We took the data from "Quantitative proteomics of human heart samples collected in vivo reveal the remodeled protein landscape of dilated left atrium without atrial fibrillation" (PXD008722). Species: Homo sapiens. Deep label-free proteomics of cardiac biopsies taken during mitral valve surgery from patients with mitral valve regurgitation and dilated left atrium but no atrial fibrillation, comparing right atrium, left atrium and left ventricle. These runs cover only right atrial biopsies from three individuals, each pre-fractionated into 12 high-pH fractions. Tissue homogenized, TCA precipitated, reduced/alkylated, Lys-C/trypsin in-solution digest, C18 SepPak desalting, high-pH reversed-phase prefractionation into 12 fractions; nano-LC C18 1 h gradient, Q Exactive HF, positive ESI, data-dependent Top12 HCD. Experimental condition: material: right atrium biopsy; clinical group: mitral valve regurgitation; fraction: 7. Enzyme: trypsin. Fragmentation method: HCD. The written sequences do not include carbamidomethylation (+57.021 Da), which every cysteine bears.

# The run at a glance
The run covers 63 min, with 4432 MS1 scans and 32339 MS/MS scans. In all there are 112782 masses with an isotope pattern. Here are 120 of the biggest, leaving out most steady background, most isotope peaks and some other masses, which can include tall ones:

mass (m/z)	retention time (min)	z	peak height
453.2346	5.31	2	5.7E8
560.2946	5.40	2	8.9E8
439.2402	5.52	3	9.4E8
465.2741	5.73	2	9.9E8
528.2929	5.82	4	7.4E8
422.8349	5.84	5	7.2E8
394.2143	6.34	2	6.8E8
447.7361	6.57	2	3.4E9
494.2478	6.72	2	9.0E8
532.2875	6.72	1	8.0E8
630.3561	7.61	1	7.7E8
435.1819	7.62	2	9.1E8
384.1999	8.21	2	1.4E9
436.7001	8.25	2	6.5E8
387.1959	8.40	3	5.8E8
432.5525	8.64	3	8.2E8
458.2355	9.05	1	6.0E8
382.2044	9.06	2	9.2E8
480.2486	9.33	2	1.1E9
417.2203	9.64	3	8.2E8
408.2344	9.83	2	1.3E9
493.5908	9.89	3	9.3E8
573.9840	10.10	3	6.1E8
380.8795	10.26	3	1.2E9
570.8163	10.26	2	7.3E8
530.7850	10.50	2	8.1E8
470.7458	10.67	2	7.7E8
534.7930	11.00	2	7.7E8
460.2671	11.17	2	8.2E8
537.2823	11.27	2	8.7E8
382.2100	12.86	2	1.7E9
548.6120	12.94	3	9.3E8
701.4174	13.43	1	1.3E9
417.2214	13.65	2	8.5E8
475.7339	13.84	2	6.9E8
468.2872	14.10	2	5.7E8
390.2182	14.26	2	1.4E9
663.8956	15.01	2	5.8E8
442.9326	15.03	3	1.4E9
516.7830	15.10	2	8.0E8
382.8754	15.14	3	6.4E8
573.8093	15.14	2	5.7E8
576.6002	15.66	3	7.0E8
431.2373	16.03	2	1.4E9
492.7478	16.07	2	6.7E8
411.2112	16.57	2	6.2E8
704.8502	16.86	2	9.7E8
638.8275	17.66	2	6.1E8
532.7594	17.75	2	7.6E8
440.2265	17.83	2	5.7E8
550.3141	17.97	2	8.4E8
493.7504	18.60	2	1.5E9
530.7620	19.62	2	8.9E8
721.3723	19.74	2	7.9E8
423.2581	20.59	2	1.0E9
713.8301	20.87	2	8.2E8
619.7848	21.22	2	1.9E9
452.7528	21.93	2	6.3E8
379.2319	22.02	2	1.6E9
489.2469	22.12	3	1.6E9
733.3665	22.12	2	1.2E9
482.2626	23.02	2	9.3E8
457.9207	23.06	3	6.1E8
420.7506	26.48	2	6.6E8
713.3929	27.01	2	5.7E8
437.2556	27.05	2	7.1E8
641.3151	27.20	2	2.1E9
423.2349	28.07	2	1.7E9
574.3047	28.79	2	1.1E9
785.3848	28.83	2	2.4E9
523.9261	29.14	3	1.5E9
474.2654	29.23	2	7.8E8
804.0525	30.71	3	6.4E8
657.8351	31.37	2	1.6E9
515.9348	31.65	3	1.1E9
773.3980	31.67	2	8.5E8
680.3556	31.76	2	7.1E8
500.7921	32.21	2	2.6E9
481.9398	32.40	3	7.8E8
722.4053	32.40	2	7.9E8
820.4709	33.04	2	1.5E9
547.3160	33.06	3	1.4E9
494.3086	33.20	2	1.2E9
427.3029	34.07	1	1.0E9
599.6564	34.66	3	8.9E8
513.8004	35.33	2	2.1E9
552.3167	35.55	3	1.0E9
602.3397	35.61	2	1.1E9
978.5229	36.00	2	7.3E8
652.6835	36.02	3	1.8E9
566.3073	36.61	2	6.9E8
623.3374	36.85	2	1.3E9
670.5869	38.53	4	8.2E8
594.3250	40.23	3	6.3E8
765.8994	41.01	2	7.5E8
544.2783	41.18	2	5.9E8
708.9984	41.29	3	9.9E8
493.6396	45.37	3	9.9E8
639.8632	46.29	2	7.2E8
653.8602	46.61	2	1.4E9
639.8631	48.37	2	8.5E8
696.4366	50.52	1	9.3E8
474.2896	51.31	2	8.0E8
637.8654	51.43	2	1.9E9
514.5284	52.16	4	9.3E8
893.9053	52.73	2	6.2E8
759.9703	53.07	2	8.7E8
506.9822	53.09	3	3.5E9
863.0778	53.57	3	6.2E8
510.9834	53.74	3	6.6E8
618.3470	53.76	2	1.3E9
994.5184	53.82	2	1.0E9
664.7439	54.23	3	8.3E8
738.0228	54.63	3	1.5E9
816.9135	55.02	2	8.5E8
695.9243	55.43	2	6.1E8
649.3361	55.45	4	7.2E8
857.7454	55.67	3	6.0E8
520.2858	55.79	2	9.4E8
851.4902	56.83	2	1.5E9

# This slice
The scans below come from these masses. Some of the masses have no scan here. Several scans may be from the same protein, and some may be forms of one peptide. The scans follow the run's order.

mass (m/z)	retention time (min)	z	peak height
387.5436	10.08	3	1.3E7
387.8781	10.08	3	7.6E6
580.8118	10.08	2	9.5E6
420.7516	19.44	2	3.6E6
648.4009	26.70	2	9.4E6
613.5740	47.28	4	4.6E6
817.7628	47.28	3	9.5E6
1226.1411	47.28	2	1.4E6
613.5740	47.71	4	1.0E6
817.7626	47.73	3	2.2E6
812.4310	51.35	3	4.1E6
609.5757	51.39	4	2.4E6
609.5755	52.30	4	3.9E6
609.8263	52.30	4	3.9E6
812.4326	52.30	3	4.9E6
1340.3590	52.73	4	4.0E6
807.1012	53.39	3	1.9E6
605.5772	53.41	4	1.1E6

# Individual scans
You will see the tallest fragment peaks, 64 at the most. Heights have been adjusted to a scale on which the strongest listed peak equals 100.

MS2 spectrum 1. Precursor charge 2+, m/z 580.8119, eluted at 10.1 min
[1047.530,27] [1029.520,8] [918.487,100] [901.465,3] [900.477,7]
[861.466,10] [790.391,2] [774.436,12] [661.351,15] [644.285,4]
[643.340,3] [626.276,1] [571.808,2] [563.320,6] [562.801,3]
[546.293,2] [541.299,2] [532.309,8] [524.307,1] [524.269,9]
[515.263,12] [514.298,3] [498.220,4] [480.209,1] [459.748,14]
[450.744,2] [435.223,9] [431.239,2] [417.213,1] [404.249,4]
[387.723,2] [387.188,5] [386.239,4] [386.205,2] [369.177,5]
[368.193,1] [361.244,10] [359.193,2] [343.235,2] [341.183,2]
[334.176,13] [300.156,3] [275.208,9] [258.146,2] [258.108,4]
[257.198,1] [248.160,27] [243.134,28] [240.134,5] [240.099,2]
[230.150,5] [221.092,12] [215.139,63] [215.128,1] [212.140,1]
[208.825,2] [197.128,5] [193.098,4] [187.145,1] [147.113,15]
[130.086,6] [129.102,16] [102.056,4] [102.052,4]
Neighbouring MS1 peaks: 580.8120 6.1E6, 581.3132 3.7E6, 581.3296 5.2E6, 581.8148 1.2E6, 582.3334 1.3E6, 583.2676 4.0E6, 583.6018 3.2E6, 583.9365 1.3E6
Putative peptide: IEKEEQEKK
How sure: 99%
Protein: Golgi resident protein GCP60 (ACBD3, Q9H3P7)
Fragment assignments: 918.487 y7 | 215.139 a2 | 243.134 b2 | 1047.530 y8 | 129.102 y1-H2O | 661.351 y5 | 147.113 y1 | 459.748 y7(2+) | 515.263 y8-H2O(2+) | 524.269 y8(2+) | 275.208 y2 | 1029.520 y8-H2O | 532.309 y4 | 900.477 y7-H2O | 130.086 y1-NH3 | 387.188 y6-NH3(2+) | 102.056 E immonium | 258.108 internal EQ | 404.249 y3 | 386.239 y3-H2O | 901.465 y7-NH3 | 514.298 y4-H2O | 643.340 y5-H2O | 790.391 y6 | 343.235 a3 | 386.205 internal QEK | 258.146 y4-NH3(2+) | 571.808 p-H2O(2+) | 240.099 internal EQ-H2O | 450.744 y7-H2O(2+) | 368.193 internal QEK-H2O | 257.198 y2-H2O

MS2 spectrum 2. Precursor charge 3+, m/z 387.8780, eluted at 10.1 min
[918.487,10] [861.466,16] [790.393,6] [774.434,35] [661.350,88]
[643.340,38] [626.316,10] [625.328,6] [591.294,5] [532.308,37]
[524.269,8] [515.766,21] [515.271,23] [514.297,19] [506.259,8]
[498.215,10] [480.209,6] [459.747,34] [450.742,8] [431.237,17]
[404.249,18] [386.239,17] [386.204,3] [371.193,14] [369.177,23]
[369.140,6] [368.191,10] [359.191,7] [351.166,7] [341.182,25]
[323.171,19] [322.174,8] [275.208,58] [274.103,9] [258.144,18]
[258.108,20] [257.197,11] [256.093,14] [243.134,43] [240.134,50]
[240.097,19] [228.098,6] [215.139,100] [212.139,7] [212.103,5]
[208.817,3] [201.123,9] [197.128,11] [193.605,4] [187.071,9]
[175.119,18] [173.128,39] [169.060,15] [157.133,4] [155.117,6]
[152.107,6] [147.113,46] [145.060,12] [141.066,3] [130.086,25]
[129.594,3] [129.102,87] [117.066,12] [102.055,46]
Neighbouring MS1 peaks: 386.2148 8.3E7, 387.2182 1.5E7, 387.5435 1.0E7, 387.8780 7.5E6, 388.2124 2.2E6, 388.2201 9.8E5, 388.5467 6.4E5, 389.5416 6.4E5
Putative peptide: IEKEEQEKK selected as M+1
How sure: 99%
Protein: Golgi resident protein GCP60 (ACBD3, Q9H3P7)
Fragment assignments: 215.139 a2 | 661.350 y5 | 129.102 y1-H2O | 275.208 y2 | 102.055 E immonium | 147.113 y1 | 243.134 b2 | 643.340 y5-H2O | 532.308 y4 | 459.747 y7(2+) | 130.086 y1-NH3 | 258.108 internal EQ | 240.097 internal EQ-H2O | 514.297 y4-H2O | 404.249 y3 | 258.144 y4-NH3(2+) | 386.239 y3-H2O | 257.197 y2-H2O | 368.191 internal QEK-H2O | 918.487 y7 | 450.742 y7-H2O(2+) | 322.174 y5-H2O(2+) | 524.269 y8(2+) | 790.393 y6 | 386.204 internal QEK | 129.594 y2-NH3(2+)

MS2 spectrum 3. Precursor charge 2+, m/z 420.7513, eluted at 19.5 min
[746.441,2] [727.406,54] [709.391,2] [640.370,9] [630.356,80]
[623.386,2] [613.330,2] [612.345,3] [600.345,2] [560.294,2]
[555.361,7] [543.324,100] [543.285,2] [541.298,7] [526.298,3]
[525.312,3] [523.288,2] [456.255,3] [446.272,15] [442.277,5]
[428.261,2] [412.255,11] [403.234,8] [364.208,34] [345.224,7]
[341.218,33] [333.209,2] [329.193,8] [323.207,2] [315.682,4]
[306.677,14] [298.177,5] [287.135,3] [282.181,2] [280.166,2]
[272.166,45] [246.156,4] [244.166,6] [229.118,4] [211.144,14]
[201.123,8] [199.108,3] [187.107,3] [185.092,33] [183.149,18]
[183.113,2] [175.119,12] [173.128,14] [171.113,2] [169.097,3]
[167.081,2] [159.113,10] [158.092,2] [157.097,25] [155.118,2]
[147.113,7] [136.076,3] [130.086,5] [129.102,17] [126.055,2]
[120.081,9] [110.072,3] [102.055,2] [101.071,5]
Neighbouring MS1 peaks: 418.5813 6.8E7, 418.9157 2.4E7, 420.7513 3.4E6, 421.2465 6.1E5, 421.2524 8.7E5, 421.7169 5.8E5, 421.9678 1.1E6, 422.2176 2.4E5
Putative peptide: LPSPTVAR
How sure: 99%
Protein: Supervillin (SVIL, O95425)
Fragment assignments: 543.324 y5 | 630.356 y6 | 727.406 y7 | 272.166 y5(2+) | 364.208 y7(2+) | 185.092 internal PS | 157.097 internal PS-CO | 183.149 a2 | 446.272 y4 | 173.128 internal TV-CO | 211.144 b2 | 306.677 y6-H2O(2+) | 175.119 y1 | 201.123 internal TV | 345.224 y3 | 298.177 b3 | 315.682 y6(2+) | 246.156 y2 | 525.312 y5-H2O | 612.345 y6-H2O | 526.298 y5-NH3 | 199.108 internal PT | 613.330 y6-NH3 | 280.166 b3-H2O | 183.113 internal TV-H2O | 167.081 internal PS-H2O | 171.113 internal VA | 709.391 y7-H2O | 428.261 y4-H2O | 158.092 y1-NH3

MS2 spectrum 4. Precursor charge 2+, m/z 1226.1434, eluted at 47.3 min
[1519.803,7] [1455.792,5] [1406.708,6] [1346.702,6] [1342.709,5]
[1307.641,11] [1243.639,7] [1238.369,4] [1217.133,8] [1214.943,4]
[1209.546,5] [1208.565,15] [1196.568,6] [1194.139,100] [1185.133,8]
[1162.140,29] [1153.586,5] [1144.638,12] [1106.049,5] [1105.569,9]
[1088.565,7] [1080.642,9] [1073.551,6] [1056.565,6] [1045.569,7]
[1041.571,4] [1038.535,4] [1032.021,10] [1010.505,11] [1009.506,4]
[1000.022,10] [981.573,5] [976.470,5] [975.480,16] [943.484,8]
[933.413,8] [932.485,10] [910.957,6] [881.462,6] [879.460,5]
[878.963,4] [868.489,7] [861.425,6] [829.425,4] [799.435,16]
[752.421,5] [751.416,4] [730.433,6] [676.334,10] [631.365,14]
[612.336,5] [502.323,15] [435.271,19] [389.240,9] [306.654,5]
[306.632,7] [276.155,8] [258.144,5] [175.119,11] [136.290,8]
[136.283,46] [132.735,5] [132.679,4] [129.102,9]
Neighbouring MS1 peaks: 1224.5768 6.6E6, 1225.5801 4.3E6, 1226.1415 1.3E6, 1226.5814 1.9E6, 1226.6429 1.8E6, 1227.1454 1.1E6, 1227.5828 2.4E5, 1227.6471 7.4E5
Putative peptide: LKATM(ox)DAGKLVSDEM(ox)VVELIEK
How sure: 90%
Protein: Adenylate kinase 2, mitochondrial (AK2, P54819)
Fragment assignments: 1194.139 p-CH4SO(2+) | 975.480 b18(2+) | 502.323 y4 | 631.365 y5 | 1144.638 b11 | 1307.641 y11 | 1010.505 y18-H2O(2+) | 1032.021 b19(2+) | 676.334 b6 | 932.485 b9 | 1080.642 b11-CH4SO | 389.240 y3 | 129.102 y1-H2O | 1105.569 y9 | 276.155 y2 | 1217.133 p-H2O(2+) | 868.489 b9-CH4SO | 1045.569 b10 | 1243.639 y11-CH4SO | 1088.565 b20(2+) | 1519.803 y13 | 1406.708 y12 | 910.957 b17(2+) | 730.433 y6 | 861.425 b16(2+) | 1346.702 b13 | 258.144 y2-H2O | 1342.709 y12-CH4SO | 1455.792 y13-CH4SO | 612.336 b6-CH4SO | 981.573 b10-CH4SO

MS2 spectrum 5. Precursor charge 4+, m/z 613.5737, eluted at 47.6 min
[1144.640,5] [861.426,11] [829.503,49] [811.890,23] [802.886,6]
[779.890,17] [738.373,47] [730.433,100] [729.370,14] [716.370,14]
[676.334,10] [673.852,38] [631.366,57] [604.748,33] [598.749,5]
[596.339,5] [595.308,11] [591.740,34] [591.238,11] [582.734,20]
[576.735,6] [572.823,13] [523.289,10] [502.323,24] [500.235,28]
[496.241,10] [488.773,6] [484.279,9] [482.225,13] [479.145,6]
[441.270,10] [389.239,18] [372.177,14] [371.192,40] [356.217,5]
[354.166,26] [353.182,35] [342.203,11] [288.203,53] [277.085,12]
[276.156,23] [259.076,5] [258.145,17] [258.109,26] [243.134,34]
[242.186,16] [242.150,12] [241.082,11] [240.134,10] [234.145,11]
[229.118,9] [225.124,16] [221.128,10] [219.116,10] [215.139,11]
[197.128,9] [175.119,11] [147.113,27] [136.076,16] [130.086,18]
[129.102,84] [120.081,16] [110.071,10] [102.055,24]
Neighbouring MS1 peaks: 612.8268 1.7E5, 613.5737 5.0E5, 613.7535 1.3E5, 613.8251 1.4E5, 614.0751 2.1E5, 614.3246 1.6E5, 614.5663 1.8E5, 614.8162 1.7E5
The same neutral mass as scan 4, in a different charge state and at about the same time. The peaks in common include that scan's b6, b11, b16(2+), y2, y3, y4, y5 and y6.
Putative peptide: LKATM(ox)DAGKLVSDEM(ox)VVELIEK
How sure: 99%
Protein: Adenylate kinase 2, mitochondrial (AK2, P54819)
Fragment assignments: 730.433 y6 | 129.102 y1-H2O | 631.366 y5 | 829.503 y7 | 738.373 b14(2+) | 673.852 b13(2+) | 243.134 internal EL | 147.113 y1 | 102.055 E immonium | 502.323 y4 | 811.890 b15(2+) | 276.156 y2 | 389.239 y3 | 130.086 y1-NH3 | 258.145 y2-H2O | 242.186 b2 | 225.124 internal EL-H2O | 572.823 b11(2+) | 277.085 internal EM(ox) | 215.139 internal EL-CO | 861.426 b16(2+) | 342.203 internal VEL | 523.289 b10(2+) | 676.334 b6 | 441.270 internal VVEL | 229.118 internal VE | 488.773 y8(2+) | 802.886 b15-H2O(2+) | 479.145 internal SDEM(ox) | 259.076 internal EM(ox)-H2O | 356.217 internal ELI | 1144.640 b11

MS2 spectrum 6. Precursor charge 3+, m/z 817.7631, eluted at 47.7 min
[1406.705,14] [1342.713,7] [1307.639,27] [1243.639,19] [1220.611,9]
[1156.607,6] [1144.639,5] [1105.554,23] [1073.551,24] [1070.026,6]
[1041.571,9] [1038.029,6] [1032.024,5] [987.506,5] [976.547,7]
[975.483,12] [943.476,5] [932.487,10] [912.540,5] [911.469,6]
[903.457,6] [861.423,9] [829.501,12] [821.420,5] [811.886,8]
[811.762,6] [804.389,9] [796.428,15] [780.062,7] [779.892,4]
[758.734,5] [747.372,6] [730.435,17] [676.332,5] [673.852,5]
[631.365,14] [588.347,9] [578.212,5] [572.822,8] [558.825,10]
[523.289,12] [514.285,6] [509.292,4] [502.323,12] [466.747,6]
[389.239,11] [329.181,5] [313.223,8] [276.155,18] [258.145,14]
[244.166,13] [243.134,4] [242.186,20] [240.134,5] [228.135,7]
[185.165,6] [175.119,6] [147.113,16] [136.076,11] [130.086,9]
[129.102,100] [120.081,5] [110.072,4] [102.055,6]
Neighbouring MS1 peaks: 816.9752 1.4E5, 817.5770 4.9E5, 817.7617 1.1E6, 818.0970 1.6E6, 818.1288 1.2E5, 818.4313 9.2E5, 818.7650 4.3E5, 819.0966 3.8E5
Same neutral mass as scan 5, in a different charge state and at about the same time. Recurring here: that scan's b16(2+), y1, y2, y3, y4, y5, y6 and y7.
Putative peptide: LKATM(ox)DAGKLVSDEM(ox)VVELIEK
How sure: 99%
Protein: Adenylate kinase 2, mitochondrial (AK2, P54819)
Fragment assignments: 129.102 y1-H2O | 1307.639 y11 | 1073.551 y20-CH4SO(2+) | 1105.554 y20(2+) | 242.186 b2 | 1243.639 y11-CH4SO | 276.155 y2 | 730.435 y6 | 147.113 y1 | 796.428 p-CH4SO(3+) | 1406.705 y12 | 258.145 y2-H2O | 631.365 y5 | 502.323 y4 | 829.501 y7 | 975.483 b18(2+) | 523.289 b10(2+) | 389.239 y3 | 932.487 b9 | 804.389 b8 | 1220.611 y10 | 130.086 y1-NH3 | 861.423 b16(2+) | 572.822 b11(2+) | 811.886 b15(2+) | 313.223 b3 | 780.062 y21(3+) | 976.547 y8 | 1342.713 y12-CH4SO | 102.055 E immonium | 1070.026 y19(2+) | 811.762 p-H2O(3+) | 747.372 b7 | 1038.029 y19-CH4SO(2+) | 514.285 b10-H2O(2+) | 1156.607 y10-CH4SO | 466.747 b9(2+) | 673.852 b13(2+) | 1144.639 b11 | 1032.024 b19(2+) | 676.332 b6 | 912.540 y8-CH4SO | 243.134 internal EL

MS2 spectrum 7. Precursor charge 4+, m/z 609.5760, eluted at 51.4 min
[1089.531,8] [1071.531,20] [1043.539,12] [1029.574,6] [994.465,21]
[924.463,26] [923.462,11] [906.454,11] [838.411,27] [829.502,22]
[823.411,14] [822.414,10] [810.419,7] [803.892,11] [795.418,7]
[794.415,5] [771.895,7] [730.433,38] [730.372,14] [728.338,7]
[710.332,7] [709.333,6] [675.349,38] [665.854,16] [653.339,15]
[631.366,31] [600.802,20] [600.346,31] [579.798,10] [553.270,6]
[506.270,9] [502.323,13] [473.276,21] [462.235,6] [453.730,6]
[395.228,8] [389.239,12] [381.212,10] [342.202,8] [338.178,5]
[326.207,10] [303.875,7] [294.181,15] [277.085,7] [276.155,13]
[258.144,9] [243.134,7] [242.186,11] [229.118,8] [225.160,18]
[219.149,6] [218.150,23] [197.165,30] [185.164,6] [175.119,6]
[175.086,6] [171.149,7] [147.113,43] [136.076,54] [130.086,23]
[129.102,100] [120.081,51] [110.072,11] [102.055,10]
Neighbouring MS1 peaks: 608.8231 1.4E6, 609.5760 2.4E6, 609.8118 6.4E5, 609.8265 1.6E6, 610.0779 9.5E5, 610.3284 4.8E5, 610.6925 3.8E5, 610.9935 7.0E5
Against scan 5, this peptide measures about 15.99 Da lighter. The peaks in common include that scan's b2, y1, y2, y3, y4, y5, y6 and y7. Shifted by that mass, divided by the ion's charge: scan 5's b13(2+) to 665.854, b14(2+) to 730.372, b15(2+) to 803.892.
Putative peptide: LKATMDAGKLVSDEM(ox)VVELIEK
How sure: 99%
Protein: Adenylate kinase 2, mitochondrial (AK2, P54819)
Fragment assignments: 129.102 y1-H2O | 147.113 y1 | 730.433 y6 | 631.366 y5 | 130.086 y1-NH3 | 829.502 y7 | 225.160 b2-NH3 | 665.854 b13(2+) | 730.372 b14(2+) | 276.155 y2 | 502.323 y4 | 389.239 y3 | 803.892 b15(2+) | 242.186 b2 | 102.055 E immonium | 258.144 y2-H2O | 342.202 internal VEL | 1029.574 b10

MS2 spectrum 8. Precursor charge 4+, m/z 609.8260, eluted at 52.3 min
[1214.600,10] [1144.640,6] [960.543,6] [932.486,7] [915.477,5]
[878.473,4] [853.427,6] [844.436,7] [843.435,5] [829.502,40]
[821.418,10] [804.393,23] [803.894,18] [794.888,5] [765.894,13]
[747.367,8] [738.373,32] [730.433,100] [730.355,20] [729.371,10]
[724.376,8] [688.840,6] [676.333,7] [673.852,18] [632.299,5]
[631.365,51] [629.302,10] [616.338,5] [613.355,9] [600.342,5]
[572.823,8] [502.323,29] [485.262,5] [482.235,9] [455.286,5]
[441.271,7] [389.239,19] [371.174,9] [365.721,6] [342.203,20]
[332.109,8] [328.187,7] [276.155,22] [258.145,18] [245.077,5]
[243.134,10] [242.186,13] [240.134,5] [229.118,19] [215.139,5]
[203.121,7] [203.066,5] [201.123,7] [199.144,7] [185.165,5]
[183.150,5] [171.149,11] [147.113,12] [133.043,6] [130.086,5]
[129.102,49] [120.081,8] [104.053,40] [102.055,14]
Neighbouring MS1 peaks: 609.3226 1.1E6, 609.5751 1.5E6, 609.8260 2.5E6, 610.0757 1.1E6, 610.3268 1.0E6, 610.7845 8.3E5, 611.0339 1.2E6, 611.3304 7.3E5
Putative peptide: LKATM(ox)DAGKLVSDEMVVELIEK selected as M+1
How sure: 99%
Protein: Adenylate kinase 2, mitochondrial (AK2, P54819)
Fragment assignments: 730.433 y6 | 631.365 y5 | 129.102 y1-H2O | 829.502 y7 | 104.053 M immonium | 738.373 b14(2+) | 502.323 y4 | 804.393 b8 | 276.155 y2 | 342.203 internal VEL | 389.239 y3 | 229.118 internal VE | 258.145 y2-H2O | 803.894 b15(2+) | 673.852 b13(2+) | 102.055 E immonium | 242.186 b2 | 147.113 y1 | 171.149 internal VV-CO | 243.134 internal EL | 613.355 y5-H2O | 572.823 b11(2+) | 332.109 internal SDE | 747.367 b7 | 441.271 internal VVEL | 199.144 internal VV | 676.333 b6 | 932.486 b9 | 328.187 internal VVE | 201.123 internal VE-CO | 960.543 y8 | 365.721 y6(2+) | 1144.640 b11 | 853.427 b16(2+) | 455.286 internal VELI | 616.338 b12(2+) | 203.066 internal SD | 130.086 y1-NH3 | 245.077 internal DE | 794.888 b15-H2O(2+) | 485.262 internal ELIE | 215.139 internal EL-CO

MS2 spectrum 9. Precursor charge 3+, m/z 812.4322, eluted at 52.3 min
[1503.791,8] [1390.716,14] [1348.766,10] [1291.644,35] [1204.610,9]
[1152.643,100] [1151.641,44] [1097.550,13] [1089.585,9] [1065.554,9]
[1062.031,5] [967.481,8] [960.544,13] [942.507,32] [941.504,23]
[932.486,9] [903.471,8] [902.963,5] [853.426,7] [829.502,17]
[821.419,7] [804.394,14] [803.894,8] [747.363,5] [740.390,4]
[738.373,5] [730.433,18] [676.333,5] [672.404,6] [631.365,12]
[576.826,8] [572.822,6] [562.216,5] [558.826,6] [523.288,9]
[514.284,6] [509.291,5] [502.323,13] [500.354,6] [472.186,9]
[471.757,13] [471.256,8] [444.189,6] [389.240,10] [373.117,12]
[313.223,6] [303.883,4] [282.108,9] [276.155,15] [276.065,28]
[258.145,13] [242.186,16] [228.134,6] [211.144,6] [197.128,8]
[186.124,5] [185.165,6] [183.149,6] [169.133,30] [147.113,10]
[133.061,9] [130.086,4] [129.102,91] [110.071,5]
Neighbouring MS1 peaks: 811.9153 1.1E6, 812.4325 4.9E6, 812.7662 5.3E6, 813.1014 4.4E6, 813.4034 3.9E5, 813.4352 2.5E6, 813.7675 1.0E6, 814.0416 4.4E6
Same neutral mass as scan 7, at another charge. A modification may sit on another residue here, which would move the fragments between the two sites. Recurring here: scan 7's b15(2+), y1, y2, y3, y4, y5, y6 and y7.
Putative peptide: LKATM(ox)DAGKLVSDEMVVELIEK
How sure: 99%
Protein: Adenylate kinase 2, mitochondrial (AK2, P54819)
Fragment assignments: 129.102 y1-H2O | 1291.644 y11 | 730.433 y6 | 829.502 y7 | 242.186 b2 | 276.155 y2 | 804.394 b8 | 1390.716 y12 | 960.544 y8 | 258.145 y2-H2O | 502.323 y4 | 1097.550 y20(2+) | 631.365 y5 | 389.240 y3 | 147.113 y1 | 1089.585 y9 | 932.486 b9 | 1204.610 y10 | 523.288 b10(2+) | 1065.554 y20-CH4SO(2+) | 967.481 b18(2+) | 1503.791 y13 | 803.894 b15(2+) | 903.471 b17(2+)+i | 853.426 b16(2+) | 572.822 b11(2+) | 514.284 b10-H2O(2+) | 313.223 b3 | 1062.031 y19(2+) | 902.963 b17(2+) | 747.363 b7 | 738.373 b14(2+) | 676.333 b6 | 740.390 b8-CH4SO | 130.086 y1-NH3
Likely also present: DCPVPLPGDGDLLVR, 2+, precursor 811.91. Ions: 276.065 b2 | 373.117 b3 | 472.186 b4 | 500.354 y4 | 672.404 y6 | 941.504 y9 | 1151.641 y11

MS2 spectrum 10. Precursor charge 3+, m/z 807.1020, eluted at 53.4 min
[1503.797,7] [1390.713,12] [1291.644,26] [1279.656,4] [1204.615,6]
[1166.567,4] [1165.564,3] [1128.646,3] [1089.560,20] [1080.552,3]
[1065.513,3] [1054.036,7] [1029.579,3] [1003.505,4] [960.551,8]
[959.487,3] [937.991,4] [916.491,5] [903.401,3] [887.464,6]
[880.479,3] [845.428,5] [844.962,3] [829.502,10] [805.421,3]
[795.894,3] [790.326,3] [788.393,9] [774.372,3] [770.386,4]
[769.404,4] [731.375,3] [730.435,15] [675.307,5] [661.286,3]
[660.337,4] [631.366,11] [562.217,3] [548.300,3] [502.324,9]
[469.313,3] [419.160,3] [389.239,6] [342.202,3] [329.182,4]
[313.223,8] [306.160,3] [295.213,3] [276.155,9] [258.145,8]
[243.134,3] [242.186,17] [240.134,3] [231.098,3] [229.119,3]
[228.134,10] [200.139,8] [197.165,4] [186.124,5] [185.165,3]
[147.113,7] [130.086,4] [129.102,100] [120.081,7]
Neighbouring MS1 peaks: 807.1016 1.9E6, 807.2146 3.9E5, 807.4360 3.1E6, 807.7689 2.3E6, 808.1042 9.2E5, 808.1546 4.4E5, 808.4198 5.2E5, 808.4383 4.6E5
Relative to scan 9, this peptide measures about 15.99 Da lighter. Shared peaks include scan 9's y5, y6, y7, y8, y10, y11, y12 and y13. Shifted by that mass, divided by the ion's charge: that scan's b6 to 660.337, b7 to 731.375, b8 to 788.393, b9 to 916.491, b15(2+) to 795.894.
Putative peptide: LKATMDAGKLVSDEMVVELIEK
How sure: 99%
Protein: Adenylate kinase 2, mitochondrial (AK2, P54819)
Fragment assignments: 129.102 y1-H2O | 1291.644 y11 | 1089.560 y20(2+) | 242.186 b2 | 730.435 y6 | 1390.713 y12 | 631.366 y5 | 829.502 y7 | 502.324 y4 | 276.155 y2 | 788.393 b8 | 200.139 internal KA | 258.145 y2-H2O | 960.551 y8 | 313.223 b3 | 1503.797 y13 | 147.113 y1 | 1054.036 y19(2+) | 1204.615 y10 | 389.239 y3 | 186.124 internal GK | 916.491 b9 | 845.428 b16(2+) | 769.404 y21(3+) | 130.086 y1-NH3 | 770.386 b8-H2O | 1003.505 y18(2+) | 660.337 b6 | 937.991 y17(2+) | 243.134 internal EL | 795.894 b15(2+) | 880.479 y16(2+) | 229.119 internal VE | 295.213 b3-H2O | 342.202 internal VEL | 419.160 internal ATMD | 731.375 b7 | 959.487 b18(2+) | 1080.552 y20-H2O(2+) | 1029.579 b10 | 1128.646 b11 | 844.962 y15(2+)

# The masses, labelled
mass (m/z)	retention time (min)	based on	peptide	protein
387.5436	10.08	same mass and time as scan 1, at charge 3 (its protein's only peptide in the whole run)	IEKEEQEKK	ACBD3 (rests on one peptide)
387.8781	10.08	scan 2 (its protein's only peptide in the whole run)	IEKEEQEKK selected as M+1	ACBD3 (rests on one peptide)
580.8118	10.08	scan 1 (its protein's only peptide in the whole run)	IEKEEQEKK	ACBD3 (rests on one peptide)
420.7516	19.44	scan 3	LPSPTVAR	SVIL
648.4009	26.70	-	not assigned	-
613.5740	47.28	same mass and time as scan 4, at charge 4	LKATM(ox)DAGKLVSDEM(ox)VVELIEK	AK2
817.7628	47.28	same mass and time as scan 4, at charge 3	LKATM(ox)DAGKLVSDEM(ox)VVELIEK	AK2
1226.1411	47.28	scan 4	LKATM(ox)DAGKLVSDEM(ox)VVELIEK	AK2
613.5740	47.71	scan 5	LKATM(ox)DAGKLVSDEM(ox)VVELIEK	AK2
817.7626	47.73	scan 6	LKATM(ox)DAGKLVSDEM(ox)VVELIEK	AK2
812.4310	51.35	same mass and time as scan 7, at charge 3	LKATMDAGKLVSDEM(ox)VVELIEK	AK2
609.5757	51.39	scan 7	LKATMDAGKLVSDEM(ox)VVELIEK	AK2
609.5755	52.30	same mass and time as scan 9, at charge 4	LKATM(ox)DAGKLVSDEMVVELIEK	AK2
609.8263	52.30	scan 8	LKATM(ox)DAGKLVSDEMVVELIEK selected as M+1	AK2
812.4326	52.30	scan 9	LKATM(ox)DAGKLVSDEMVVELIEK	AK2
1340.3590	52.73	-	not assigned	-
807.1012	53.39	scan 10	LKATMDAGKLVSDEMVVELIEK	AK2
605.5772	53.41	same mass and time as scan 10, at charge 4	LKATMDAGKLVSDEMVVELIEK	AK2